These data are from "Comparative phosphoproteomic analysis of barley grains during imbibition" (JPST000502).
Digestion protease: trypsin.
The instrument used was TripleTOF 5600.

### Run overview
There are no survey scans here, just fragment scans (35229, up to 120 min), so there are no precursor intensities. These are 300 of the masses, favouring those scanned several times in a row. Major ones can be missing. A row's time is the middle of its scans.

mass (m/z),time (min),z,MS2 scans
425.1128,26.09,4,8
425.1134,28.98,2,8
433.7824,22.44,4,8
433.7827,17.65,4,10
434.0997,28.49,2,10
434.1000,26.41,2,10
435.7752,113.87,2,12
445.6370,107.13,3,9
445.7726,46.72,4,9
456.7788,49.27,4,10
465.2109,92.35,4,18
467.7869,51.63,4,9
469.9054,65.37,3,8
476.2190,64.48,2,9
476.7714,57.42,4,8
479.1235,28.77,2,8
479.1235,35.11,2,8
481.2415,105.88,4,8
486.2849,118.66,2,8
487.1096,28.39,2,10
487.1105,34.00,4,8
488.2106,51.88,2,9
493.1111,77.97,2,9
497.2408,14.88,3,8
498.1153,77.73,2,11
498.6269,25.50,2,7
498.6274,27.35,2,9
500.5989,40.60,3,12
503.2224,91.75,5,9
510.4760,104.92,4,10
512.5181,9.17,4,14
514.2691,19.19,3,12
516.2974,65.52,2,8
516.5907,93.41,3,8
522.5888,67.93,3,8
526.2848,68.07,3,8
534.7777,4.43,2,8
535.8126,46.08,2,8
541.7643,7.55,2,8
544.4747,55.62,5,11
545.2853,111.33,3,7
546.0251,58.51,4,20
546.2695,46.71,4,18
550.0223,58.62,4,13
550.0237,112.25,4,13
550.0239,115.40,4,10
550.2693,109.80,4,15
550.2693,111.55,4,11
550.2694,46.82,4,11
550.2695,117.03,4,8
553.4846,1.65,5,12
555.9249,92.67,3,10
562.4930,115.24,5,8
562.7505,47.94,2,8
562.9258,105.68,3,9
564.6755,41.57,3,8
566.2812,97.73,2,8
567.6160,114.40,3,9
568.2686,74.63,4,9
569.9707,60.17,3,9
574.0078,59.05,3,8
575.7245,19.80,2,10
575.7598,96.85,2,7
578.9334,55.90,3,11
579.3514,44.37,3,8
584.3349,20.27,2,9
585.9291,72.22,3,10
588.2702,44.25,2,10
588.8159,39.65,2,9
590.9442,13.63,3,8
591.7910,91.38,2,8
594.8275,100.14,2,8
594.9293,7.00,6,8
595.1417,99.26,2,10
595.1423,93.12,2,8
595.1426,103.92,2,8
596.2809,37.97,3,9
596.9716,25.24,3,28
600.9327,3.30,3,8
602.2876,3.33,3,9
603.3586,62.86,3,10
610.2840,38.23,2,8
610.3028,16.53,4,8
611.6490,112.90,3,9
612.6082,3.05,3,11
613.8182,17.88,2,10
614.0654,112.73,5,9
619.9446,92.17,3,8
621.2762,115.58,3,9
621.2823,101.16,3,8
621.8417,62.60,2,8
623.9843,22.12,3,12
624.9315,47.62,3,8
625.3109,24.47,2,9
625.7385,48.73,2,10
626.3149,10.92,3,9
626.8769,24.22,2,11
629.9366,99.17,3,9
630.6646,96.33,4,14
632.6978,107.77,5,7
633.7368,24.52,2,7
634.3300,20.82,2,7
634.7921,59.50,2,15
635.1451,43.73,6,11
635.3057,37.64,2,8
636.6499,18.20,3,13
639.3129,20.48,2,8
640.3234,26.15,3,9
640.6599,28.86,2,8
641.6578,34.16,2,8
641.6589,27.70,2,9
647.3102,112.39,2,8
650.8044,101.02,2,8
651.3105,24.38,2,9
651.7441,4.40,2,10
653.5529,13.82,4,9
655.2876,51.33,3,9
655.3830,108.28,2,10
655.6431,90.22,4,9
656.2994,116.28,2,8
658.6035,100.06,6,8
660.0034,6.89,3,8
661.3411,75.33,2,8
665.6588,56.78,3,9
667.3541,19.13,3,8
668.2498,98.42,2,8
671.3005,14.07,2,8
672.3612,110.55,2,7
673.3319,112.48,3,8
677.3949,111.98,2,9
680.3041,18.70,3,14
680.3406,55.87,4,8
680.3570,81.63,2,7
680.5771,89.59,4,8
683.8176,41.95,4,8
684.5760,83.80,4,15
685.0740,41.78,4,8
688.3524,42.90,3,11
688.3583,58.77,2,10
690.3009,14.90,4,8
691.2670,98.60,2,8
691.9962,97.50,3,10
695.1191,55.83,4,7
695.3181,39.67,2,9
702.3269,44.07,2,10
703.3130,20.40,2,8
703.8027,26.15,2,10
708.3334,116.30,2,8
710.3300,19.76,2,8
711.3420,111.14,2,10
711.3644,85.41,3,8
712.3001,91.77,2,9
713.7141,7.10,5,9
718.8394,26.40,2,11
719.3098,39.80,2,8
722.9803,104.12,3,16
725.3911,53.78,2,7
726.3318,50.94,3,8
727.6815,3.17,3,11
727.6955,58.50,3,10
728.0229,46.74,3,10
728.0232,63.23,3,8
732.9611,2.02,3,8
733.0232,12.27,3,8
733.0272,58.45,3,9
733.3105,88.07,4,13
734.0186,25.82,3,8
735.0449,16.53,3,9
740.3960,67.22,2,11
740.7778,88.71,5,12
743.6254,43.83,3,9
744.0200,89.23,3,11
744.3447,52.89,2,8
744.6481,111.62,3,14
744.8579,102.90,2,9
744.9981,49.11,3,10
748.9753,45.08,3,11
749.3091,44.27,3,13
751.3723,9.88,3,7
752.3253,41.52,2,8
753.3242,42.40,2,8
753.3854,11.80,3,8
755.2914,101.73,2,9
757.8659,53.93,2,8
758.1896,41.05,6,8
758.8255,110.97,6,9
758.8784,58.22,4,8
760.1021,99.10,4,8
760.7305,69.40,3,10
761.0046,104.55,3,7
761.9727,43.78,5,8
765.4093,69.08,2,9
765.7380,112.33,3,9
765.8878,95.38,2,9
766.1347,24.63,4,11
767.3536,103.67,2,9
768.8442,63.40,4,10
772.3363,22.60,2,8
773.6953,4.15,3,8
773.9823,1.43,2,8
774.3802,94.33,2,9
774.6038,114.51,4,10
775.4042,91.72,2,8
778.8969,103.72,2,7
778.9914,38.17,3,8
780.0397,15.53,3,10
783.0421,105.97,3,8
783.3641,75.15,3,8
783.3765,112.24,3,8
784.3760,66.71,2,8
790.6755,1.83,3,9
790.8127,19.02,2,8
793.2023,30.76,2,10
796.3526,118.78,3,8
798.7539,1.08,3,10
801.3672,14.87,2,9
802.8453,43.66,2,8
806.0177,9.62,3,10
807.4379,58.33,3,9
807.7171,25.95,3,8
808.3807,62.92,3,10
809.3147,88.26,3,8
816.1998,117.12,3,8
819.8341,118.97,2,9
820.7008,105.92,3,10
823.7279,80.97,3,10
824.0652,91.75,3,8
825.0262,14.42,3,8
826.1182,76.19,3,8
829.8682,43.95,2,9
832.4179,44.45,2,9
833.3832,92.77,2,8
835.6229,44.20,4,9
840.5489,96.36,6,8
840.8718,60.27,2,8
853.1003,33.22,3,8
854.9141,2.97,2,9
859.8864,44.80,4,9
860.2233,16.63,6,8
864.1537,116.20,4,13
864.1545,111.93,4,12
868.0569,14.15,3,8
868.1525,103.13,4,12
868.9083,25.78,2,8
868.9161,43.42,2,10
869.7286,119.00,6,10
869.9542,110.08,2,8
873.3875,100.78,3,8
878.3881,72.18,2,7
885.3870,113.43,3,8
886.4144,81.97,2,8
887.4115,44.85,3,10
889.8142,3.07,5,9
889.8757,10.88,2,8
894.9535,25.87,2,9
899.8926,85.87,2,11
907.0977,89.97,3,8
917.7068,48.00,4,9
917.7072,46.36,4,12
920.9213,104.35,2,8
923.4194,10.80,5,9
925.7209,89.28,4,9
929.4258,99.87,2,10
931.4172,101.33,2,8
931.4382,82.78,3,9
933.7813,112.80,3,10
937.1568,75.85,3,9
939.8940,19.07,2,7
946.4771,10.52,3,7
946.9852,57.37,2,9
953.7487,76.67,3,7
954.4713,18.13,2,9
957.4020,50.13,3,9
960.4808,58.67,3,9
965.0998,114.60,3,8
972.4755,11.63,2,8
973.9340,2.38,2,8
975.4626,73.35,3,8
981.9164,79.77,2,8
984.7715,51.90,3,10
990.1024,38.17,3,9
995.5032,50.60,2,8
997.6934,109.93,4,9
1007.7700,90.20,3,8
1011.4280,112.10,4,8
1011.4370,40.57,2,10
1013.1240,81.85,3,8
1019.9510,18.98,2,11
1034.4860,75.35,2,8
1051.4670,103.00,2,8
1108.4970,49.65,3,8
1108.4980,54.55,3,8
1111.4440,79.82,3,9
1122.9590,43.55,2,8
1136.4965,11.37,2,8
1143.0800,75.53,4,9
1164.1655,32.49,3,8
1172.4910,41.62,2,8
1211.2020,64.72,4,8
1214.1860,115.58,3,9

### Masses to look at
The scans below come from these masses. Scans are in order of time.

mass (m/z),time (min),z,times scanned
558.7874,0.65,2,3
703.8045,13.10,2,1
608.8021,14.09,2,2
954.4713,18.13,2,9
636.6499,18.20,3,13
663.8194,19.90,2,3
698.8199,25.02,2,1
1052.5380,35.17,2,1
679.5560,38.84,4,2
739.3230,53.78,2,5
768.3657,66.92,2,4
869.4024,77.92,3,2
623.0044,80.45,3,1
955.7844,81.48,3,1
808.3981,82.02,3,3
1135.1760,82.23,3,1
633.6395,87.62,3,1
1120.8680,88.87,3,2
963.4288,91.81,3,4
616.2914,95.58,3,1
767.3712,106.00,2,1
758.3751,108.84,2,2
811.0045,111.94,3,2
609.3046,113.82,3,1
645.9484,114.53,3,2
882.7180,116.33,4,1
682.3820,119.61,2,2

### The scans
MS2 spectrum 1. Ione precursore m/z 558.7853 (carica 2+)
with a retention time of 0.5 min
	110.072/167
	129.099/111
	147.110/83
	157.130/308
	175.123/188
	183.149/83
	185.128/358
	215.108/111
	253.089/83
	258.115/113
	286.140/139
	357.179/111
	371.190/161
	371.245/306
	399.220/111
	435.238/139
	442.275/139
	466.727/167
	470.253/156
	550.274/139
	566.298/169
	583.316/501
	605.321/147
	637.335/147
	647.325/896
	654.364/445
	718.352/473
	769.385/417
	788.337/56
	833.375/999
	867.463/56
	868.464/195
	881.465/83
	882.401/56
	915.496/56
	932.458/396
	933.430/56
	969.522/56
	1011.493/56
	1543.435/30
Labelled peaks:
| m/z | ion |
|---|---|
| 833.375 | y7 |
| 647.325 | y5 |
| 583.316 | y5-64 |
| 718.352 | y6 |
| 769.385 | y7-64 |
| 932.458 | y8 |
| 185.128 | b2 |
| 466.727 | y8(2+) |
| 470.253 | b5 |
| 286.140 | internal VDA |
| 435.238 | y3 |
| 550.274 | y4 |
| 399.220 | b4 |
Candidate peptides: {"ALVDAPDM[Oxidation]IR": "high, 90%"}

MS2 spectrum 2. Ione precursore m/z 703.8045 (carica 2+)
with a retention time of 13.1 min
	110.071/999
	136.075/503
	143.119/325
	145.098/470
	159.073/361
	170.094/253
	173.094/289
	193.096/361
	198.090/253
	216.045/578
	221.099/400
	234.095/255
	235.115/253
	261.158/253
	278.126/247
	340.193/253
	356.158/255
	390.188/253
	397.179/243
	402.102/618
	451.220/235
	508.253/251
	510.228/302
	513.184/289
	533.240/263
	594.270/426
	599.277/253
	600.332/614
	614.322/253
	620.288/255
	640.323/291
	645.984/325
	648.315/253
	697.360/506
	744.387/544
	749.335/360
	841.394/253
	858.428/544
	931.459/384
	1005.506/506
Labelled peaks:
| m/z | ion |
|---|---|
| 402.102 | b3 |
| 600.332 | y6 |
| 744.387 | y8 |
| 858.428 | y9 |
| 1005.506 | y10 |
| 136.075 | Y immonium |
| 356.158 | internal NGSP |
| 261.158 | y3 |
| 841.394 | y9-17 |
Candidate peptides: {"TGY[Phospho]FNGSPLEGGK": "high, 90%"}

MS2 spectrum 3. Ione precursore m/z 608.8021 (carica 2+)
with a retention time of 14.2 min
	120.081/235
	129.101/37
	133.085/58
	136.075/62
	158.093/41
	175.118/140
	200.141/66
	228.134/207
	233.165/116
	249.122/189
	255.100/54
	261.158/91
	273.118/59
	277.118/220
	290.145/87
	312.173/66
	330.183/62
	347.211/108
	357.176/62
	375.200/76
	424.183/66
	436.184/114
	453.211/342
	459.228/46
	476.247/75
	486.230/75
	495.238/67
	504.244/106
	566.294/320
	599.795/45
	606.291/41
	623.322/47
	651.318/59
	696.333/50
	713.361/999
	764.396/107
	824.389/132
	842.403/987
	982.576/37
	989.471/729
Labelled peaks:
| m/z | ion |
|---|---|
| 713.361 | y5 |
| 842.403 | y6 |
| 989.471 | y7 |
| 453.211 | y3 |
| 566.294 | y4 |
| 120.081 | F immonium |
| 277.118 | internal FE |
| 228.134 | b3 |
| 249.122 | internal FE-28 |
| 175.118 | y1 |
| 824.389 | y6-18 |
| 233.165 | internal LF-28 |
| 436.184 | y3-17 |
| 764.396 | b7 |
| 504.244 | b5 |
| 261.158 | internal LF |
| 290.145 | y2 |
| 375.200 | b4 |
| 476.247 | a5 |
| 486.230 | b5-18 |
| 495.238 | y7(2+) |
| 200.141 | a3 |
| 424.183 | internal FEF |
| 136.075 | Y immonium |
| 273.118 | y2-17 |
| 651.318 | b6 |
| 696.333 | y5-17 |
| 623.322 | a6 |
| 599.795 | parent-18(2+) |
| 158.093 | y1-17 |
Candidate peptides: {"GGLFEFLYDR": "very high, 99%"}

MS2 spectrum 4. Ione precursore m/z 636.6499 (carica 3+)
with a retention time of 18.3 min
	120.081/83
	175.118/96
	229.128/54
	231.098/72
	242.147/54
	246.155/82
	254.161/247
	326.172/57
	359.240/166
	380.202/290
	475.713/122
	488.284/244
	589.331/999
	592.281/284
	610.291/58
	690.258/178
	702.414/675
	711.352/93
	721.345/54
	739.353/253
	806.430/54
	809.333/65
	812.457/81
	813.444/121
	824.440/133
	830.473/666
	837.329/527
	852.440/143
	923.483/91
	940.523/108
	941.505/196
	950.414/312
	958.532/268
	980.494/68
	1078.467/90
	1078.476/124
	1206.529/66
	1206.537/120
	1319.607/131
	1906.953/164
Labelled peaks:
| m/z | ion |
|---|---|
| 589.331 | y5 |
| 702.414 | y6 |
| 830.473 | y7 |
| 837.329 | b7 |
| 950.414 | b8 |
| 380.202 | b4-98 |
| 592.281 | b6-98 |
| 958.532 | y8 |
| 739.353 | b7-98 |
| 254.161 | b2 |
| 488.284 | y4 |
| 941.505 | y8-17 |
| 690.258 | b6 |
| 359.240 | y3 |
| 852.440 | b8-98 |
| 1319.607 | b11 |
| 1078.476 | b9 |
| 475.713 | b8(2+) |
| 813.444 | y7-17 |
| 940.523 | y8-18 |
| 175.118 | y1 |
| 120.081 | F immonium |
| 246.155 | y2 |
| 812.457 | y7-18 |
| 231.098 | internal TE |
| 980.494 | b9-98 |
| 1206.529 | b10 |
| 809.333 | a7 |
| 229.128 | y2-17 |
Candidate peptides: {"RPGS[Phospho]PDFLQQLTEIAR": "very high, 99%"}

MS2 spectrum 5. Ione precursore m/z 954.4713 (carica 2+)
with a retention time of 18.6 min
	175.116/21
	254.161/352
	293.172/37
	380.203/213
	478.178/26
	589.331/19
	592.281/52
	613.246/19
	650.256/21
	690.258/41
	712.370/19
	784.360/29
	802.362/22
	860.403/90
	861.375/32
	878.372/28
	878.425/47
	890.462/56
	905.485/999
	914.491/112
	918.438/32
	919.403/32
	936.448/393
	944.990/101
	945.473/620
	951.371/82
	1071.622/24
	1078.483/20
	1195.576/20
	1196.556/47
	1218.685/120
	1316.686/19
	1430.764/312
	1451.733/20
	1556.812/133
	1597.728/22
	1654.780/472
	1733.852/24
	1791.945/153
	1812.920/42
Same neutral mass as scan 4, in a different charge state and at about the same time. The peaks in common include scan 4's b2, b6, b9, y1 and y5.
Labelled peaks:
| m/z | ion |
|---|---|
| 905.485 | parent-98(2+) |
| 945.473 | parent-18(2+) |
| 1654.780 | y14 |
| 254.161 | b2 |
| 1430.764 | y12 |
| 380.203 | b4-98 |
| 1556.812 | y14-98 |
| 1218.685 | y10 |
| 592.281 | b6-98 |
| 690.258 | b6 |
| 293.172 | b3-18 |
| 478.178 | b4 |
| 1071.622 | y9 |
| 1733.852 | b15 |
| 175.116 | y1 |
| 1451.733 | b13-98 |
| 1078.483 | b9 |
| 1316.686 | y11-17 |
| 589.331 | y5 |
Candidate peptides: {"RPGS[Phospho]PDFLQQLTEIAR": "very high, 98%"}

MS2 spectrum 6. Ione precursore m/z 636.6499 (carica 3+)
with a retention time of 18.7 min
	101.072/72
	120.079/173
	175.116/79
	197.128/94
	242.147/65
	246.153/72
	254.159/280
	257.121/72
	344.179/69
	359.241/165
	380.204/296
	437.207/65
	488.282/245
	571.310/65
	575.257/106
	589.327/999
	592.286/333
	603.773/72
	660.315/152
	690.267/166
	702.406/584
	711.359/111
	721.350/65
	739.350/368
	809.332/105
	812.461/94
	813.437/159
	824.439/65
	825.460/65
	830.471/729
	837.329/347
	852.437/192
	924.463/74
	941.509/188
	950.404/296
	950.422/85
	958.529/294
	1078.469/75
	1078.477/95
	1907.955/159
The same precursor as scan 4 and at about the same time. Recurring here: scan 4's y1, y2, y3, y4, y5, y6, y7 and y8.
Labelled peaks:
| m/z | ion |
|---|---|
| 589.327 | y5 |
| 830.471 | y7 |
| 702.406 | y6 |
| 739.350 | b7-98 |
| 837.329 | b7 |
| 592.286 | b6-98 |
| 380.204 | b4-98 |
| 958.529 | y8 |
| 254.159 | b2 |
| 488.282 | y4 |
| 852.437 | b8-98 |
| 941.509 | y8-17 |
| 120.079 | F immonium |
| 690.267 | b6 |
| 359.241 | y3 |
| 813.437 | y7-17 |
| 660.315 | b11(2+) |
| 809.332 | a7 |
| 812.461 | y7-18 |
| 950.422 | b8 |
| 175.116 | y1 |
| 1078.469 | b9 |
| 603.773 | b10(2+) |
| 101.072 | Q immonium |
| 246.153 | y2 |
| 344.179 | internal LTE |
| 571.310 | y5-18 |
| 242.147 | internal LQ |
Candidate peptides: {"RPGS[Phospho]PDFLQQLTEIAR": "very high, 99%"}

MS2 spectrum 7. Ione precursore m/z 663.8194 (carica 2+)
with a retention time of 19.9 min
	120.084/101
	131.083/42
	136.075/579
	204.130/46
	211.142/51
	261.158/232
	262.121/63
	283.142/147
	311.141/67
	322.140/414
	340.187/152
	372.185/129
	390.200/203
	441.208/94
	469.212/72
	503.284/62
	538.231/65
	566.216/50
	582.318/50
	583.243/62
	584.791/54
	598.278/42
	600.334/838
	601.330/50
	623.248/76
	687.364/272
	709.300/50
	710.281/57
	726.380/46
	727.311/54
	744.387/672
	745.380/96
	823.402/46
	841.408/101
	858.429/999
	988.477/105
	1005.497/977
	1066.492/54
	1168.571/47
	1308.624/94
Compared with scan 2, the neutral mass is about 79.97 Da lighter. Shared peaks include that scan's y3, y6, y8, y9 and y10. Shifted by that mass: scan 2's b3 to 322.140.
Labelled peaks:
| m/z | ion |
|---|---|
| 858.429 | y9 |
| 1005.497 | y10 |
| 600.334 | y6 |
| 744.387 | y8 |
| 136.075 | Y immonium |
| 322.140 | b3 |
| 687.364 | y7 |
| 261.158 | y3 |
| 390.200 | y4 |
| 340.187 | internal PLE |
| 372.185 | y4-18 |
| 988.477 | y10-17 |
| 120.084 | F immonium |
| 841.408 | y9-17 |
| 623.248 | b6-17 |
| 469.212 | b4 |
| 311.141 | internal YF |
| 262.121 | internal FN |
| 583.243 | b5 |
| 503.284 | y5 |
| 710.281 | b7-17 |
| 727.311 | b7 |
| 584.791 | y11(2+) |
| 1066.492 | b10 |
| 582.318 | y6-18 |
| 709.300 | b7-18 |
| 566.216 | b5-17 |
| 1168.571 | y11 |
| 726.380 | y8-18 |
| 204.130 | y2 |
| 131.083 | a2 |
Candidate peptides: {"TGYFNGSPLEGGK": "very high, 99%"}

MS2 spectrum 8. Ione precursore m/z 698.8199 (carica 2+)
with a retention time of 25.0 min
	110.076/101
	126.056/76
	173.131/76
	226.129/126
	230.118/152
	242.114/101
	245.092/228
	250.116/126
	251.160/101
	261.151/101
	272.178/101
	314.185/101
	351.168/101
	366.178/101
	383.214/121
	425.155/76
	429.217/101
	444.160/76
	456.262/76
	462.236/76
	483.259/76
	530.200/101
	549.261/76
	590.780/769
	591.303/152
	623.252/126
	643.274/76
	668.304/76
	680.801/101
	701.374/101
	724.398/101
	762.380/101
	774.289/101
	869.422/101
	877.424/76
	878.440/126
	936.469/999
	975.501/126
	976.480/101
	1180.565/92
Labelled peaks:
| m/z | ion |
|---|---|
| 936.469 | y8 |
| 590.780 | y10(2+) |
| 724.398 | y6 |
| 774.289 | b7 |
| 1180.565 | y10 |
Candidate peptides: {"ESPM[Oxidation]PDTSELFK": "high, 90%"}

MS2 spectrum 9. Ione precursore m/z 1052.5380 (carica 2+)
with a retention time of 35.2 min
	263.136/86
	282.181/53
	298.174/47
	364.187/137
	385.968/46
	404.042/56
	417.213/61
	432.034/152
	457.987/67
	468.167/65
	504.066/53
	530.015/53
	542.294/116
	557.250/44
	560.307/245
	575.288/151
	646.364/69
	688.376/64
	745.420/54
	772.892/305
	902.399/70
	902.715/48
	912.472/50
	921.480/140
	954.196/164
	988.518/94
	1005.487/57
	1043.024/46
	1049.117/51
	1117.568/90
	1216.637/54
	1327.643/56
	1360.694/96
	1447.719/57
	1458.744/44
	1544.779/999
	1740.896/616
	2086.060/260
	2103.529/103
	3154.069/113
Labelled peaks:
| m/z | ion |
|---|---|
| 1544.779 | y14 |
| 1740.896 | y16 |
| 772.892 | y14(2+) |
| 560.307 | b5 |
| 921.480 | y17(2+) |
| 364.187 | b3 |
| 542.294 | b5-18 |
| 1360.694 | y12 |
| 988.518 | y8 |
| 1117.568 | y9 |
| 263.136 | b2 |
| 646.364 | y5 |
| 1447.719 | y13 |
| 1216.637 | y10 |
| 745.420 | y6 |
| 912.472 | y17-18(2+) |
| 298.174 | internal TPV |
| 1458.744 | b14 |
Candidate peptides: {"VYTPVPSGSVEGWVWELAK": "very high, 99%"}

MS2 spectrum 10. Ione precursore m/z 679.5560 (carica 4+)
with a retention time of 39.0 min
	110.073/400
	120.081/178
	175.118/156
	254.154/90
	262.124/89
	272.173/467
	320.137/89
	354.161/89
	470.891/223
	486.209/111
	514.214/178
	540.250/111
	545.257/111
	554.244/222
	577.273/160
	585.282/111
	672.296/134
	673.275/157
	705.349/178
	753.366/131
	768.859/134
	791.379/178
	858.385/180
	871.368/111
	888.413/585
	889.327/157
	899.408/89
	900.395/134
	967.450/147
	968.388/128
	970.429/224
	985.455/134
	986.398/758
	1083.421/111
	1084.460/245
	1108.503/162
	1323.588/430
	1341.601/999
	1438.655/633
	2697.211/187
Labelled peaks:
| m/z | ion |
|---|---|
| 1341.601 | b12 |
| 986.398 | y8 |
| 1438.655 | b13 |
| 888.413 | y8-98 |
| 272.173 | y2 |
| 1323.588 | b12-18 |
| 110.073 | H immonium |
| 970.429 | b9 |
| 554.244 | b10(2+) |
| 120.081 | F immonium |
| 514.214 | b4 |
| 791.379 | y7-98 |
| 577.273 | b16(3+) |
| 673.275 | y5 |
| 175.118 | y1 |
| 900.395 | y16-17(2+) |
| 985.455 | y9-98 |
| 968.388 | y8-18 |
| 486.209 | a4 |
| 545.257 | b10-18(2+) |
| 899.408 | b8 |
Candidate peptides: {"FNDHVSAQAHFSPPPPPSEFSS[Phospho]PR": "high, 85%", "FNDHVSAQAHFSPPPPPSEFS[Phospho]SPR": "very low, 10%"}

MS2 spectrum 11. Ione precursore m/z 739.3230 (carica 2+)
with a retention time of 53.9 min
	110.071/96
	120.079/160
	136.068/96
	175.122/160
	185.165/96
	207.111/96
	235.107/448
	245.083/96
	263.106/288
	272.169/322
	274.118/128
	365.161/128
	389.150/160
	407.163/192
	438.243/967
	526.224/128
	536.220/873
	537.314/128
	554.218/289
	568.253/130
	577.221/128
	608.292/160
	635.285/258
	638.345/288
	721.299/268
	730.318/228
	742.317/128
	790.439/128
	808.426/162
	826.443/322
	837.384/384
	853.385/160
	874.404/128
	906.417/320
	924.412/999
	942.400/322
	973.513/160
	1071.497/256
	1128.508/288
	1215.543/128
Labelled peaks:
| m/z | ion |
|---|---|
| 924.412 | y8 |
| 438.243 | y4-98 |
| 536.220 | y4 |
| 235.107 | a2 |
| 837.384 | y7 |
| 272.169 | y2 |
| 826.443 | y8-98 |
| 906.417 | y8-18 |
| 554.218 | b5 |
| 263.106 | b2 |
| 1128.508 | y10 |
| 635.285 | y5 |
| 1071.497 | y9 |
| 730.318 | parent-18(2+) |
| 407.163 | b4 |
| 973.513 | y9-98 |
| 120.079 | F immonium |
| 175.122 | y1 |
| 389.150 | b4-18 |
| 1215.543 | y11 |
| 537.314 | y5-98 |
| 742.317 | b7 |
Candidate peptides: {"DFSGFSTTVPS[Phospho]PR": "very high, 99%"}

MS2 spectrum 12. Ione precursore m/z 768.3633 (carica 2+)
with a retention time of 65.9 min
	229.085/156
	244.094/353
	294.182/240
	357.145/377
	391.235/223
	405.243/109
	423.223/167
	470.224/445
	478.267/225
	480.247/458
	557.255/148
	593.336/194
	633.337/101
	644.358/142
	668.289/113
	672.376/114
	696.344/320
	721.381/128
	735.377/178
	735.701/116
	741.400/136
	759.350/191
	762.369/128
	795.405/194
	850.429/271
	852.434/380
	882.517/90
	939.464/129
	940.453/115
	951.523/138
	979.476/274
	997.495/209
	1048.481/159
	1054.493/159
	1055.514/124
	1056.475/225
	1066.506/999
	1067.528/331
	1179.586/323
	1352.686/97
Labelled peaks:
| m/z | ion |
|---|---|
| 1066.506 | y9 |
| 480.247 | y4 |
| 470.224 | b4 |
| 357.145 | b3 |
| 244.094 | internal DQ |
| 1179.586 | y10 |
| 979.476 | y8 |
| 850.429 | y7 |
| 294.182 | y2 |
| 1056.475 | b9 |
| 593.336 | y5 |
| 759.350 | parent-18(2+) |
| 423.223 | y3 |
| 1048.481 | y9-18 |
| 229.085 | b2 |
| 557.255 | b5 |
| 721.381 | y6 |
| 668.289 | b6-18 |
Candidate peptides: {"[Acetyl]-ADQLSEEQIGEFK": "very high, 99%"}

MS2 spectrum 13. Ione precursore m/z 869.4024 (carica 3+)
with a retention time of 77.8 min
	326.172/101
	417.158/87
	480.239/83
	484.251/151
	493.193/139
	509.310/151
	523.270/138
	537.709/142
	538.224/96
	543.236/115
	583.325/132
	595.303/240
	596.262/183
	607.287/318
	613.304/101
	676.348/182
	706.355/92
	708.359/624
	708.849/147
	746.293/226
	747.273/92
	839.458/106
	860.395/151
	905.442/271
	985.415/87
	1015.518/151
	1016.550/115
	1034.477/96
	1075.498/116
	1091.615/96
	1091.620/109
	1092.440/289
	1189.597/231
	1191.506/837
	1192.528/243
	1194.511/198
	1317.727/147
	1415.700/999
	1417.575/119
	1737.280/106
Labelled peaks:
| m/z | ion |
|---|---|
| 1415.700 | y12 |
| 1191.506 | b12 |
| 708.359 | y12(2+) |
| 607.287 | y5 |
| 1092.440 | b11 |
| 595.303 | y10(2+) |
| 1189.597 | y10 |
| 746.293 | b7 |
| 596.262 | b12(2+) |
| 509.310 | y5-98 |
| 708.849 | b15-98(2+) |
| 1317.727 | y12-98 |
| 537.709 | b11-18(2+) |
| 583.325 | internal PC[Carbamidomethyl]LIV |
| 1417.575 | b14 |
| 1091.620 | y10-98 |
| 326.172 | internal VPE |
| 706.355 | y6 |
| 417.158 | b8(2+) |
Candidate peptides: {"HVSSS[Phospho]PASTSAVPEPC[Carbamidomethyl]LIVPVS[Phospho]PK": "low, 55%", "HVSS[Phospho]SPASTSAVPEPC[Carbamidomethyl]LIVPVS[Phospho]PK": "very low, 15%", "HVS[Phospho]SSPASTSAVPEPC[Carbamidomethyl]LIVPVS[Phospho]PK": "very low, 15%", "something else": "very low, 15%"}

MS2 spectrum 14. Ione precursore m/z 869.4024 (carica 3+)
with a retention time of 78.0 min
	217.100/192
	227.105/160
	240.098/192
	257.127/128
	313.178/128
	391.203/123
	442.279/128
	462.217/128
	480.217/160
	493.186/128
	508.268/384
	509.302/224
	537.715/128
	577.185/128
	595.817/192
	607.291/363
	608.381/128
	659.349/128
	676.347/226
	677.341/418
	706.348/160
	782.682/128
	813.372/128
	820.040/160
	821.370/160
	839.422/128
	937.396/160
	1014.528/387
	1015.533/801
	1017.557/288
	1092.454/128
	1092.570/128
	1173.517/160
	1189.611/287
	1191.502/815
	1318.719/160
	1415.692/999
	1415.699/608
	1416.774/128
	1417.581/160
Labelled peaks:
| m/z | ion |
|---|---|
| 1191.502 | b12 |
| 1415.699 | y12 |
| 607.291 | y5 |
| 1189.611 | y10 |
| 509.302 | y5-98 |
| 1173.517 | b12-18 |
| 480.217 | b5-98 |
| 706.348 | y6 |
| 1417.581 | b14 |
| 1416.774 | y13-98 |
| 462.217 | b10-98(2+) |
| 537.715 | b11-18(2+) |
| 608.381 | y6-98 |
| 1092.454 | b11 |
| 1092.570 | y9 |
Candidate peptides: {"HVSSS[Phospho]PASTSAVPEPC[Carbamidomethyl]LIVPVS[Phospho]PK": "low, 50%", "HVSS[Phospho]SPASTSAVPEPC[Carbamidomethyl]LIVPVS[Phospho]PK": "very low, 10%", "HVS[Phospho]SSPASTSAVPEPC[Carbamidomethyl]LIVPVS[Phospho]PK": "very low, 10%", "HVSSSPAS[Phospho]TSAVPEPC[Carbamidomethyl]LIVPVS[Phospho]PK": "very low, 5%", "something else": "very low, 25%"}

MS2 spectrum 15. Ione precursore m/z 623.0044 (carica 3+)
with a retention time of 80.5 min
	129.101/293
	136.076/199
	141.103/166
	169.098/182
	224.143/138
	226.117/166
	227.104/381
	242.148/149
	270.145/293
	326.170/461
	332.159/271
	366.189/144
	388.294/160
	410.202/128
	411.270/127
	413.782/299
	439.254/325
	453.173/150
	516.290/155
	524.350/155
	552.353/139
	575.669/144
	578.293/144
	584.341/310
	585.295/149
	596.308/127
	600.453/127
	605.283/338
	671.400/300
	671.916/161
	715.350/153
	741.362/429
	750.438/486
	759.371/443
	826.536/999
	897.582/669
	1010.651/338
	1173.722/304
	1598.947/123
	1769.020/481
Labelled peaks:
| m/z | ion |
|---|---|
| 826.536 | y7 |
| 897.582 | y8 |
| 750.438 | y14(2+) |
| 326.170 | internal PEV |
| 759.371 | b8-98 |
| 227.104 | internal PE |
| 1010.651 | y9 |
| 439.254 | internal PEVL |
| 1173.722 | y10 |
| 671.400 | y12(2+) |
| 129.101 | y1-18 |
| 270.145 | b3-98 |
| 332.159 | internal PAY |
| 136.076 | Y immonium |
| 169.098 | internal PA |
| 141.103 | internal PA-28 |
| 388.294 | y3 |
| 596.308 | b7-98 |
| 600.453 | y5 |
| 1598.947 | y15 |
Candidate peptides: {"S[Phospho]TVGTPAYIAPEVLLKK": "moderate, 65%", "S[Phospho]TVGTPAYIAPEVLIKK": "very low, 20%", "ST[Phospho]VGTPAYIAPEVLLKK": "very low, 10%"}

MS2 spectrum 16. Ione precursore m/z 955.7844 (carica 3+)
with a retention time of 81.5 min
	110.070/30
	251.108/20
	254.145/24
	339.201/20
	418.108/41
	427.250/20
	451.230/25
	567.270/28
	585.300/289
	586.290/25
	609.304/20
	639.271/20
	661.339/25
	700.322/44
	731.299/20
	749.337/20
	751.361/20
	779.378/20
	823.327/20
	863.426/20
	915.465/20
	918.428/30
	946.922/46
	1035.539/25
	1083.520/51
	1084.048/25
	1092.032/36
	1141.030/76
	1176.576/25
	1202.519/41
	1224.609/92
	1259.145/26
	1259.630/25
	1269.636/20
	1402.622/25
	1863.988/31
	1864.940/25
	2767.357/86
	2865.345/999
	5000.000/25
Labelled peaks:
| m/z | ion |
|---|---|
| 2865.345 | parent |
| 585.300 | y5 |
| 1224.609 | y24(2+) |
| 1141.030 | b22(2+) |
| 1083.520 | b21(2+) |
| 700.322 | y6 |
| 1202.519 | y10 |
| 418.108 | b3 |
| 1092.032 | b22-98(2+) |
| 110.070 | H immonium |
| 1259.145 | y25-98(2+) |
| 1402.622 | y12 |
| 751.361 | y13(2+) |
Candidate peptides: {"[Acetyl]-AHS[Phospho]PGGAAAGRPLVVSLNC[Carbamidomethyl]LDDPSPER": "high, 90%"}

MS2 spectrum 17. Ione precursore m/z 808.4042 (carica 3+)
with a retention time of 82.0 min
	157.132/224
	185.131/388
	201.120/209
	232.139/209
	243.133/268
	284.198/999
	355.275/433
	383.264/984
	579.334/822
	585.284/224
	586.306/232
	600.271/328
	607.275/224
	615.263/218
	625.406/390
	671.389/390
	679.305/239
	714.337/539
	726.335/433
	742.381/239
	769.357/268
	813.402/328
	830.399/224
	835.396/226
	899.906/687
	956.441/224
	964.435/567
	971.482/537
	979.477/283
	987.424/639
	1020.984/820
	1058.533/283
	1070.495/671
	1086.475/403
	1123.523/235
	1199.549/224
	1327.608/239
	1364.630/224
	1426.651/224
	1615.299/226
Labelled peaks:
| m/z | ion |
|---|---|
| 284.198 | b3 |
| 383.264 | b4 |
| 579.334 | y5 |
| 1020.984 | y16(2+) |
| 899.906 | y14(2+) |
| 1070.495 | y17(2+) |
| 987.424 | y6 |
| 964.435 | y15(2+) |
| 1086.475 | y7 |
| 185.131 | b2 |
| 243.133 | internal LE |
| 769.357 | y11-18(2+) |
| 1327.608 | y9 |
| 157.132 | a2 |
| 1199.549 | y8 |
| 232.139 | y2 |
Candidate peptides: {"LAVVLEGEGEVQIVC[Glutathione]PHLGR": "high, 90%"}

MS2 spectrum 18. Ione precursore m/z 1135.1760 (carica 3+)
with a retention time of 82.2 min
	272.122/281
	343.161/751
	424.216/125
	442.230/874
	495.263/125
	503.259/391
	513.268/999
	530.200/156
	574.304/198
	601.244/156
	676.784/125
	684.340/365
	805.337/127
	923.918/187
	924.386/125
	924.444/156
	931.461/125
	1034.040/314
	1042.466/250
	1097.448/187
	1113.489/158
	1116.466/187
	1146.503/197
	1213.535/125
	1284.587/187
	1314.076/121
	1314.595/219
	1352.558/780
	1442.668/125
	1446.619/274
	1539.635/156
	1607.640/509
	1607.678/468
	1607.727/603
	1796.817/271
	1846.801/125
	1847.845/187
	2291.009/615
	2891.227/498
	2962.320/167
Labelled peaks:
| m/z | ion |
|---|---|
| 513.268 | b6 |
| 442.230 | b5 |
| 1352.558 | y12 |
| 343.161 | b4 |
| 2291.009 | y22 |
| 2891.227 | y28 |
| 1607.678 | y15 |
| 272.122 | b3 |
| 1796.817 | b19 |
| 1042.466 | b11 |
| 923.918 | y18(2+) |
| 1097.448 | y9 |
| 2962.320 | y29 |
| 1113.489 | b12 |
| 530.200 | internal PS[Phospho]PPA |
| 424.216 | b5-18 |
| 495.263 | b6-18 |
| 676.784 | y12(2+) |
| 1846.801 | y18 |
| 1314.076 | y26(2+) |
Candidate peptides: {"[Acetyl]-SAAAVAPS[Phospho]PPAAPPSYPAAPSAPSAEDDDDLYGR": "high, 90%"}

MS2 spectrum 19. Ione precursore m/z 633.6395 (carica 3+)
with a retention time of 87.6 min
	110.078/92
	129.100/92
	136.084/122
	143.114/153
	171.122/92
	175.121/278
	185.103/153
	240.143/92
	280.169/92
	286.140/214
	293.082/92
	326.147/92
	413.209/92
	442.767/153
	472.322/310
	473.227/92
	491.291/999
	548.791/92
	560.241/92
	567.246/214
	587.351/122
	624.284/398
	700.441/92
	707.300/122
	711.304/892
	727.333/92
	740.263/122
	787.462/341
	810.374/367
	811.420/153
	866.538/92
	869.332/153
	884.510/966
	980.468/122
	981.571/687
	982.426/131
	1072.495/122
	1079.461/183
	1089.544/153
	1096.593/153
Labelled peaks:
| m/z | ion |
|---|---|
| 711.304 | y6 |
| 624.284 | y5 |
| 810.374 | y7 |
| 175.121 | y1 |
| 567.246 | y4 |
| 1089.544 | b10 |
| 1072.495 | b10-17 |
| 326.147 | internal PNN |
| 560.241 | b5 |
Candidate peptides: {"FSPNNFAPTIVSGSW[Trp->Kynurenin]DR": "low, 40%", "something else": "low, 60%"}

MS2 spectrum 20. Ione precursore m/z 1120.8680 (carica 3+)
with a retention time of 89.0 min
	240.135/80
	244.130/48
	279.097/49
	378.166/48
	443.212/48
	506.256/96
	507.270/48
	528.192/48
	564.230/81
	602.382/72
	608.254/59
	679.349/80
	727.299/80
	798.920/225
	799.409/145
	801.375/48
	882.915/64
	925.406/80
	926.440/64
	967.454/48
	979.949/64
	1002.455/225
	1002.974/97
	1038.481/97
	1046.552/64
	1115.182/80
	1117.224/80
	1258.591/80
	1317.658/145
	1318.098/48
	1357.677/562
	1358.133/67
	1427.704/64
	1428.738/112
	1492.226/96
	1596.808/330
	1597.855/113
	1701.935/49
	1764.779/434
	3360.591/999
Labelled peaks:
| m/z | ion |
|---|---|
| 3360.591 | parent |
| 1357.677 | y13 |
| 1764.779 | b15 |
| 1596.808 | y16 |
| 798.920 | y16(2+) |
| 1002.455 | b18(2+) |
| 1317.658 | y25(2+) |
| 1428.738 | y14 |
| 1492.226 | y28(2+) |
| 564.230 | b5 |
| 240.135 | internal PAA |
| 679.349 | y13(2+) |
| 727.299 | b6 |
| 925.406 | b8 |
| 1115.182 | parent-17(3+) |
| 602.382 | y6 |
| 1046.552 | y10 |
| 1427.704 | y27(2+) |
| 279.097 | b2 |
| 244.130 | internal GSV |
| 378.166 | b3 |
Candidate peptides: {"DYVEGYPTEAHM[Oxidation]ELLPAAPVDEAEDGSVLVK": "high, 90%"}

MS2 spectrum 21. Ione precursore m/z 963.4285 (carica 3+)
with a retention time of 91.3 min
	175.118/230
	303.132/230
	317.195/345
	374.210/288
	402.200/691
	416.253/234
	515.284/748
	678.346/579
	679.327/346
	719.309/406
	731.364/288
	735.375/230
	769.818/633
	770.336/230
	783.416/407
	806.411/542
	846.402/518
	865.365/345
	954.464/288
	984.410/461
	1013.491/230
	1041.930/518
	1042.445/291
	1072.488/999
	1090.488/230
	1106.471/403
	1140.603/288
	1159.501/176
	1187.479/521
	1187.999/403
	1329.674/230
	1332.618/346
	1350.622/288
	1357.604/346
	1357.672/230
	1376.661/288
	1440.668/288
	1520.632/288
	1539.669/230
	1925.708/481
Labelled peaks:
| m/z | ion |
|---|---|
| 1072.488 | y10 |
| 515.284 | b5 |
| 402.200 | b4 |
| 769.818 | y14(2+) |
| 678.346 | b6 |
| 806.411 | b8 |
| 1187.479 | y22(2+) |
| 846.402 | y8 |
| 1041.930 | y19(2+) |
| 984.410 | y18(2+) |
| 679.327 | y13(2+) |
| 1332.618 | b13-18 |
| 1357.604 | y13 |
| 317.195 | y3 |
| 1350.622 | b13 |
| 731.364 | y7 |
| 1440.668 | y14-98 |
| 1520.632 | y14-18 |
| 416.253 | y4 |
| 175.118 | y1 |
| 303.132 | b3 |
| 735.375 | b7 |
| 1090.488 | b10-17 |
| 1159.501 | y11 |
Candidate peptides: {"STNVLYGADWGSVT[Phospho]PTSPEDDAEVAAR": "low, 45%", "STNVLYGADWGSVTPTS[Phospho]PEDDAEVAAR": "very low, 35%", "STNVLYGADWGSVTPT[Phospho]SPEDDAEVAAR": "very low, 15%"}

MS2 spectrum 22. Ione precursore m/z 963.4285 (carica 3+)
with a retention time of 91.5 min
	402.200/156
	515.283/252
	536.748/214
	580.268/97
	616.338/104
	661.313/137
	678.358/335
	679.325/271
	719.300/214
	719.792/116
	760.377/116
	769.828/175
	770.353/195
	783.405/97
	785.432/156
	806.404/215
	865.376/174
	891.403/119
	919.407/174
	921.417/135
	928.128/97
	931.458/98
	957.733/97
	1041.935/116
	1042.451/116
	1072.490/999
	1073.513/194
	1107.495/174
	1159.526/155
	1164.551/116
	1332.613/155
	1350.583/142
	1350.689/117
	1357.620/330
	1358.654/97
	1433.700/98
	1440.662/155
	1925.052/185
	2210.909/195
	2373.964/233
Labelled peaks:
| m/z | ion |
|---|---|
| 1072.490 | y10 |
| 678.358 | b6 |
| 1357.620 | y13 |
| 679.325 | y13(2+) |
| 515.283 | b5 |
| 2373.964 | y22 |
| 806.404 | b8 |
| 536.748 | y10(2+) |
| 770.353 | y15-98(2+) |
| 2210.909 | y21 |
| 769.828 | y14(2+) |
| 1107.495 | b10 |
| 402.200 | b4 |
| 1159.526 | y11 |
| 1332.613 | b13-18 |
| 1440.662 | y14-98 |
| 1350.583 | y25(2+) |
| 661.313 | b6-17 |
| 921.417 | b9 |
| 1041.935 | y19(2+) |
| 1164.551 | b11 |
| 616.338 | y6 |
| 957.733 | parent-17(3+) |
| 580.268 | y11(2+) |
Candidate peptides: {"STNVLYGADWGSVT[Phospho]PTSPEDDAEVAAR": "high, 90%", "STNVLYGADWGS[Phospho]VTPTSPEDDAEVAAR": "very low, 5%"}

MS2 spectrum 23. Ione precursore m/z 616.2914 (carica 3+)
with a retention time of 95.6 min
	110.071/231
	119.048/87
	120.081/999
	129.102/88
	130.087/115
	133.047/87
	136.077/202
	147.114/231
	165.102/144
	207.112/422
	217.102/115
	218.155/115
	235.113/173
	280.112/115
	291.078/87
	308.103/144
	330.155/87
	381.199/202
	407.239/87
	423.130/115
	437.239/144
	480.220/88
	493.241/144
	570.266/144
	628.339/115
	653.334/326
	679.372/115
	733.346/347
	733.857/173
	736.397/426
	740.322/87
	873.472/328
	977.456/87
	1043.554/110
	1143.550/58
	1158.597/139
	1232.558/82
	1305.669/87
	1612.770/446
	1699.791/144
Labelled peaks:
| m/z | ion |
|---|---|
| 120.081 | F immonium |
| 1612.770 | y15 |
| 736.397 | y8 |
| 207.112 | a2 |
| 733.346 | y14(2+) |
| 873.472 | y9 |
| 653.334 | y13(2+) |
| 110.071 | H immonium |
| 147.114 | y1 |
| 136.077 | Y immonium |
| 437.239 | y9(2+) |
| 1699.791 | y16 |
| 1158.597 | y12 |
| 130.087 | y1-17 |
| 679.372 | y7 |
| 1043.554 | y11 |
| 129.102 | y1-18 |
| 407.239 | internal LHGV |
| 1305.669 | y13 |
Candidate peptides: {"FSFC[Carbamidomethyl]FDGLHGVAGAYAK": "very high, 99%"}

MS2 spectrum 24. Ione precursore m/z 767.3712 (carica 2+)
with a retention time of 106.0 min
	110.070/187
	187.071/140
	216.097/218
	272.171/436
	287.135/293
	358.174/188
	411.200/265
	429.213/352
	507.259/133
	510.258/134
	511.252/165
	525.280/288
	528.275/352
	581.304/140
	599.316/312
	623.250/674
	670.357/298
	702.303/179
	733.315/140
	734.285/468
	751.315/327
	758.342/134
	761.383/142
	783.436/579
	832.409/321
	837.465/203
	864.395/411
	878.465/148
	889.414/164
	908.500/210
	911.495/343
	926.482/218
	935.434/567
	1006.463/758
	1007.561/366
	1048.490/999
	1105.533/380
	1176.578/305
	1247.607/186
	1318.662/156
Labelled peaks:
| m/z | ion |
|---|---|
| 1006.463 | y9 |
| 623.250 | y5 |
| 783.436 | b9 |
| 935.434 | y8 |
| 734.285 | y6-17 |
| 272.171 | y2 |
| 864.395 | y7 |
| 1105.533 | y10 |
| 1007.561 | y10-98 |
| 429.213 | b5 |
| 528.275 | b6 |
| 911.495 | b10 |
| 751.315 | y6 |
| 599.316 | b7 |
| 1176.578 | y11 |
| 670.357 | b8 |
| 287.135 | b3 |
| 525.280 | y5-98 |
| 411.200 | b5-18 |
| 216.097 | b2 |
| 908.500 | y9-98 |
| 837.465 | y8-98 |
| 358.174 | b4 |
| 1247.607 | y12 |
| 511.252 | b6-17 |
| 1318.662 | y13 |
| 581.304 | b7-18 |
| 733.315 | y6-18 |
| 510.258 | b6-18 |
Candidate peptides: {"SQAAAVAAIQPSS[Phospho]PR": "high, 90%", "SQAAAVAAIQPS[Phospho]SPR": "very low, 5%"}

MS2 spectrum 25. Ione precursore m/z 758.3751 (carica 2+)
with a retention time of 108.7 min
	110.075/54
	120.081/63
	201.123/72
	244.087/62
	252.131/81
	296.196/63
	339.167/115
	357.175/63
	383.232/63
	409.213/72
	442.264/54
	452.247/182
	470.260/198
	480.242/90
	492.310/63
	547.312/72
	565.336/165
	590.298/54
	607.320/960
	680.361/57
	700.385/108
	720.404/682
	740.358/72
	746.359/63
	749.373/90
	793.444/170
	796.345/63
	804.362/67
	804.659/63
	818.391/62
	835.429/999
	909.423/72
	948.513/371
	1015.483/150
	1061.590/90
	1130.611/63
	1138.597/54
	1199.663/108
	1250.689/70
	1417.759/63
Labelled peaks:
| m/z | ion |
|---|---|
| 835.429 | y7 |
| 607.320 | y5 |
| 720.404 | y6 |
| 948.513 | y8 |
| 470.260 | b5-98 |
| 749.373 | parent-18(2+) |
| 1061.590 | y9 |
| 909.423 | b8 |
| 201.123 | b2 |
| 409.213 | y3 |
| 796.345 | b7 |
| 1130.611 | y10-98 |
| 357.175 | b4-98 |
| 120.081 | F immonium |
| 818.391 | y7-17 |
| 590.298 | y5-17 |
Candidate peptides: {"LSSS[Phospho]LIDLPTFSR": "moderate, 75%", "LSS[Phospho]SLIDLPTFSR": "very low, 20%"}

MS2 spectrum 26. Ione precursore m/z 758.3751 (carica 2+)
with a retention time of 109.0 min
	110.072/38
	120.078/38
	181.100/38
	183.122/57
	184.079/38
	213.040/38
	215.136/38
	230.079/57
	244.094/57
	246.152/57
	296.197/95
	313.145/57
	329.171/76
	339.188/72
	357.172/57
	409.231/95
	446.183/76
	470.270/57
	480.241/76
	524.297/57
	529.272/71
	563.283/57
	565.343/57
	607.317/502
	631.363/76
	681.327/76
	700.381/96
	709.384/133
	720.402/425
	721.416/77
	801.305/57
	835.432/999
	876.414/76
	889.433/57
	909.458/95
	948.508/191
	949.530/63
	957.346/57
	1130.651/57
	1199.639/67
Labelled peaks:
| m/z | ion |
|---|---|
| 835.432 | y7 |
| 607.317 | y5 |
| 720.402 | y6 |
| 948.508 | y8 |
| 709.384 | parent-98(2+) |
| 681.327 | b6 |
| 357.172 | b4-98 |
| 470.270 | b5-98 |
| 120.078 | F immonium |
Candidate peptides: {"LSSS[Phospho]LIDLPTFSR": "low, 40%", "LSS[Phospho]SLIDLPTFSR": "very low, 25%", "LS[Phospho]SSLIDLPTFSR": "very low, 25%"}

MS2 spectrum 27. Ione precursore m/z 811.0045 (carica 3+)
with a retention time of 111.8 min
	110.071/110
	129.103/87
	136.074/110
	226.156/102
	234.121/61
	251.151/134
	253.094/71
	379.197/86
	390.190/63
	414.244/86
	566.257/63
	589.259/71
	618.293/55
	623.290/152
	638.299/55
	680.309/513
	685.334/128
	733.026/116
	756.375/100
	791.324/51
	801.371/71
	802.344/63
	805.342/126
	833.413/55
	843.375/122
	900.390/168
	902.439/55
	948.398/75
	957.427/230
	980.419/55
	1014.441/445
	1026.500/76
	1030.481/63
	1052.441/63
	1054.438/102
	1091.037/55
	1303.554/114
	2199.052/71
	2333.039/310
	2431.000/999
Labelled peaks:
| m/z | ion |
|---|---|
| 2431.000 | parent |
| 680.309 | y7 |
| 1014.441 | y11 |
| 957.427 | y10 |
| 900.390 | y9 |
| 623.290 | y6 |
| 805.342 | parent-17(3+) |
| 843.375 | y8 |
| 1303.554 | y14-98 |
| 136.074 | Y immonium |
| 226.156 | b2 |
| 1054.438 | y21-98(2+) |
| 801.371 | b7 |
| 589.259 | y12(2+) |
| 1030.481 | b9 |
| 902.439 | b8 |
Candidate peptides: {"PKPYGEETQGS[Phospho]YGGGYGGGNYGR": "very high, 98%"}

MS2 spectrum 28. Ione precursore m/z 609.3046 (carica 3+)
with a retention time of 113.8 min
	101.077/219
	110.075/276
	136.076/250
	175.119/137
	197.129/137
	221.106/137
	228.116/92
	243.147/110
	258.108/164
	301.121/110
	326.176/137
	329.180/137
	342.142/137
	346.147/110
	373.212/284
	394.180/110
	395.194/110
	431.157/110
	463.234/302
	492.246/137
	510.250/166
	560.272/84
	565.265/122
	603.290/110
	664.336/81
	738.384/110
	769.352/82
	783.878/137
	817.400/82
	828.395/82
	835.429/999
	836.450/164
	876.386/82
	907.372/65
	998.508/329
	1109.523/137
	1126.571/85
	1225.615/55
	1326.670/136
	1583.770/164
Labelled peaks:
| m/z | ion |
|---|---|
| 835.429 | y7 |
| 998.508 | y8 |
| 373.212 | y3 |
| 136.076 | Y immonium |
| 258.108 | internal QE |
| 1583.770 | y13 |
| 197.129 | internal PV |
| 329.180 | internal TVQ |
| 492.246 | internal TVQY |
| 783.878 | y13-17(2+) |
| 1109.523 | y9-17 |
| 1326.670 | y11 |
| 603.290 | parent-18(3+) |
| 738.384 | y6 |
| 1126.571 | y9 |
| 828.395 | b7 |
| 1225.615 | y10 |
Candidate peptides: {"ELQETVQYPVEHPEK": "very high, 99%"}

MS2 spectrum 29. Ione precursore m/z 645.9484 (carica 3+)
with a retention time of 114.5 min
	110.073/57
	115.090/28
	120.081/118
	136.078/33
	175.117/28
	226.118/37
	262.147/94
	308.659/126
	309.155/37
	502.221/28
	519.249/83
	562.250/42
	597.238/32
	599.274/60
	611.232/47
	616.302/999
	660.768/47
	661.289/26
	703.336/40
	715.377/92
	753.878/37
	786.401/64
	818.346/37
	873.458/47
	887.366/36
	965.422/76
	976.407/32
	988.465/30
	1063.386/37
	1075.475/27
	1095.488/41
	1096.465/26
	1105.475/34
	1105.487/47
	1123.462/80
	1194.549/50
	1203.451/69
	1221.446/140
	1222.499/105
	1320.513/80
Labelled peaks:
| m/z | ion |
|---|---|
| 616.302 | y5 |
| 1221.446 | b10 |
| 308.659 | y5(2+) |
| 120.081 | F immonium |
| 262.147 | y2 |
| 715.377 | y6 |
| 519.249 | y4 |
| 1123.462 | b10-98 |
| 1320.513 | b11 |
| 965.422 | b8-98 |
| 1203.451 | b10-18 |
| 786.401 | y7 |
| 599.274 | y5-17 |
| 660.768 | b11(2+) |
| 611.232 | b10(2+) |
| 873.458 | y8 |
| 562.250 | b10-98(2+) |
| 226.118 | internal PQ |
| 753.878 | y13(2+) |
| 1063.386 | b8 |
| 988.465 | y9 |
| 175.117 | y1 |
| 502.221 | y4-17 |
Candidate peptides: {"FDS[Phospho]FRSQDSAVPQESR": "moderate, 75%", "FDSFRS[Phospho]QDSAVPQESR": "very low, 20%"}

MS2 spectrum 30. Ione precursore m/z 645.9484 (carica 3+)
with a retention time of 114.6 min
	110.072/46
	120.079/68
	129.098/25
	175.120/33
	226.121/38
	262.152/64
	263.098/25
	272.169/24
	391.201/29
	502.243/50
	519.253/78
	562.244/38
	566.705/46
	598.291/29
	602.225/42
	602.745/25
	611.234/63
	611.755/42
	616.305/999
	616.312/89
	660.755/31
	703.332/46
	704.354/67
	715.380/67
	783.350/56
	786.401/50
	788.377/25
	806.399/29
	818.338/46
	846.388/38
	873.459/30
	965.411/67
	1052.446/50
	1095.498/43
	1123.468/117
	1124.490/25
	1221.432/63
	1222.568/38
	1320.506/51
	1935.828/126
Labelled peaks:
| m/z | ion |
|---|---|
| 616.305 | y5 |
| 1935.828 | parent |
| 1123.468 | b10-98 |
| 519.253 | y4 |
| 120.079 | F immonium |
| 715.380 | y6 |
| 965.411 | b8-98 |
| 262.152 | y2 |
| 611.234 | b10(2+) |
| 1320.506 | b11 |
| 786.401 | y7 |
| 1052.446 | b9-98 |
| 566.705 | b9-18(2+) |
| 602.225 | b10-18(2+) |
| 1222.568 | b11-98 |
| 562.244 | b10-98(2+) |
| 226.121 | internal PQ |
| 175.120 | y1 |
| 660.755 | b11(2+) |
| 873.459 | y8 |
| 391.201 | y3 |
| 598.291 | y5-18 |
| 788.377 | y14-98(2+) |
| 263.098 | b2 |
Candidate peptides: {"FDS[Phospho]FRSQDSAVPQESR": "low, 50%", "FDSFRS[Phospho]QDSAVPQESR": "low, 45%"}

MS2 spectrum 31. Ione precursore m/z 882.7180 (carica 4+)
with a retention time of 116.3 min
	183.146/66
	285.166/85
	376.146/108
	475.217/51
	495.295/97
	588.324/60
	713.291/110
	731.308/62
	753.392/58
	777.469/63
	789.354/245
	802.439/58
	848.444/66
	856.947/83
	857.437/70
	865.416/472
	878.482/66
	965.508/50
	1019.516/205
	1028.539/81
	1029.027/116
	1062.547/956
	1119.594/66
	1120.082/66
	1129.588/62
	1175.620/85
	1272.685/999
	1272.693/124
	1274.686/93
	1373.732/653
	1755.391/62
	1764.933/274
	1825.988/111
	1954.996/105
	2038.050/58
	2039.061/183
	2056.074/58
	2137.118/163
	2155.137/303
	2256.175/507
Labelled peaks:
| m/z | ion |
|---|---|
| 1272.685 | y11 |
| 1062.547 | y9 |
| 1373.732 | y12 |
| 2256.175 | b21 |
| 2155.137 | b20 |
| 1019.516 | b19-18(2+) |
| 2039.061 | b19-17 |
| 2137.118 | b20-18 |
| 1029.027 | y19-18(2+) |
| 1825.988 | b17 |
| 1954.996 | b18 |
| 495.295 | b4 |
| 285.166 | b2 |
| 1175.620 | y10 |
| 856.947 | b16(2+) |
| 1028.539 | b19(2+) |
| 848.444 | b16-17(2+) |
| 1120.082 | b21-17(2+) |
| 1119.594 | b21-18(2+) |
| 777.469 | b7 |
| 588.324 | y5 |
| 802.439 | y7 |
| 2038.050 | b19-18 |
| 2056.074 | b19 |
| 475.217 | internal PYDV |
| 965.508 | y8 |
Candidate peptides: {"RQPLGPKPGFM[Oxidation]VEGTTIETVTPIPYDVVNDLK": "high, 90%"}

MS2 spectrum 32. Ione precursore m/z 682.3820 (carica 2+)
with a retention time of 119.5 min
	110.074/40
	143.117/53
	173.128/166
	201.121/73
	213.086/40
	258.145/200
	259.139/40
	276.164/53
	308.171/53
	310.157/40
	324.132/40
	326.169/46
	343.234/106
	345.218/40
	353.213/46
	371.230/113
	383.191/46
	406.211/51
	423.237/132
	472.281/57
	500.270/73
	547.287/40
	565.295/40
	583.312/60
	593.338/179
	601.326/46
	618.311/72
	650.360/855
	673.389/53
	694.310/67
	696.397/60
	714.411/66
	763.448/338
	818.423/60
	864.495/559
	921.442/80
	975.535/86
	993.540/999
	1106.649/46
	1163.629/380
Labelled peaks:
| m/z | ion |
|---|---|
| 993.540 | y9 |
| 650.360 | y6 |
| 864.495 | y8 |
| 1163.629 | y11 |
| 763.448 | y7 |
| 258.145 | b3 |
| 593.338 | y5 |
| 173.128 | a2 |
| 423.237 | y3 |
| 371.230 | b4 |
| 343.234 | a4 |
| 975.535 | y9-18 |
| 201.121 | b2 |
| 500.270 | b5 |
| 714.411 | b7 |
| 696.397 | b7-18 |
| 583.312 | b6-18 |
| 472.281 | a5 |
| 276.164 | y2 |
| 673.389 | parent-18(2+) |
| 406.211 | y3-17 |
| 353.213 | b4-18 |
| 601.326 | b6 |
| 259.139 | y2-17 |
Candidate peptides: {"SLGIETLGGIFTR": "very high, 99%"}

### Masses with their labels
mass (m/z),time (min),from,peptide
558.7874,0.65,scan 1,ALVDAPDM[Oxidation]IR
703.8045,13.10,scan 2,TGY[Phospho]FNGSPLEGGK
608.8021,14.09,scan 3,GGLFEFLYDR
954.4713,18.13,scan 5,RPGS[Phospho]PDFLQQLTEIAR
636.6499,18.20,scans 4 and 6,RPGS[Phospho]PDFLQQLTEIAR
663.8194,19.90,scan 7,TGYFNGSPLEGGK
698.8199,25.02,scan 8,ESPM[Oxidation]PDTSELFK
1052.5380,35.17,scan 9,VYTPVPSGSVEGWVWELAK
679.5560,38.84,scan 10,FNDHVSAQAHFSPPPPPSEFSS[Phospho]PR (site uncertain)
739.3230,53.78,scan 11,DFSGFSTTVPS[Phospho]PR
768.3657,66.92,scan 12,[Acetyl]-ADQLSEEQIGEFK
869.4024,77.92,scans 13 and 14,HVSSS[Phospho]PASTSAVPEPC[Carbamidomethyl]LIVPVS[Phospho]PK (site uncertain)
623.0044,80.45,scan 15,S[Phospho]TVGTPAYIAPEVLLKK (site uncertain)
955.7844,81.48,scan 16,[Acetyl]-AHS[Phospho]PGGAAAGRPLVVSLNC[Carbamidomethyl]LDDPSPER
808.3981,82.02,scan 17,LAVVLEGEGEVQIVC[Glutathione]PHLGR
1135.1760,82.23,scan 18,[Acetyl]-SAAAVAPS[Phospho]PPAAPPSYPAAPSAPSAEDDDDLYGR
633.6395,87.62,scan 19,FSPNNFAPTIVSGSW[Trp->Kynurenin]DR (only a guess)
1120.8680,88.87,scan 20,DYVEGYPTEAHM[Oxidation]ELLPAAPVDEAEDGSVLVK
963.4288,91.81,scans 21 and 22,STNVLYGADWGSVT[Phospho]PTSPEDDAEVAAR (site uncertain)
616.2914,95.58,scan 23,FSFC[Carbamidomethyl]FDGLHGVAGAYAK
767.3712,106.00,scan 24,SQAAAVAAIQPSS[Phospho]PR (site uncertain)
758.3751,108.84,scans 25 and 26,LSSS[Phospho]LIDLPTFSR (site uncertain)
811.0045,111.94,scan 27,PKPYGEETQGS[Phospho]YGGGYGGGNYGR
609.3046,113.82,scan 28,ELQETVQYPVEHPEK
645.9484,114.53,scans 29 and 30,FDS[Phospho]FRSQDSAVPQESR (site uncertain)
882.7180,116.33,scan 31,RQPLGPKPGFM[Oxidation]VEGTTIETVTPIPYDVVNDLK
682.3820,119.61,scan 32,SLGIETLGGIFTR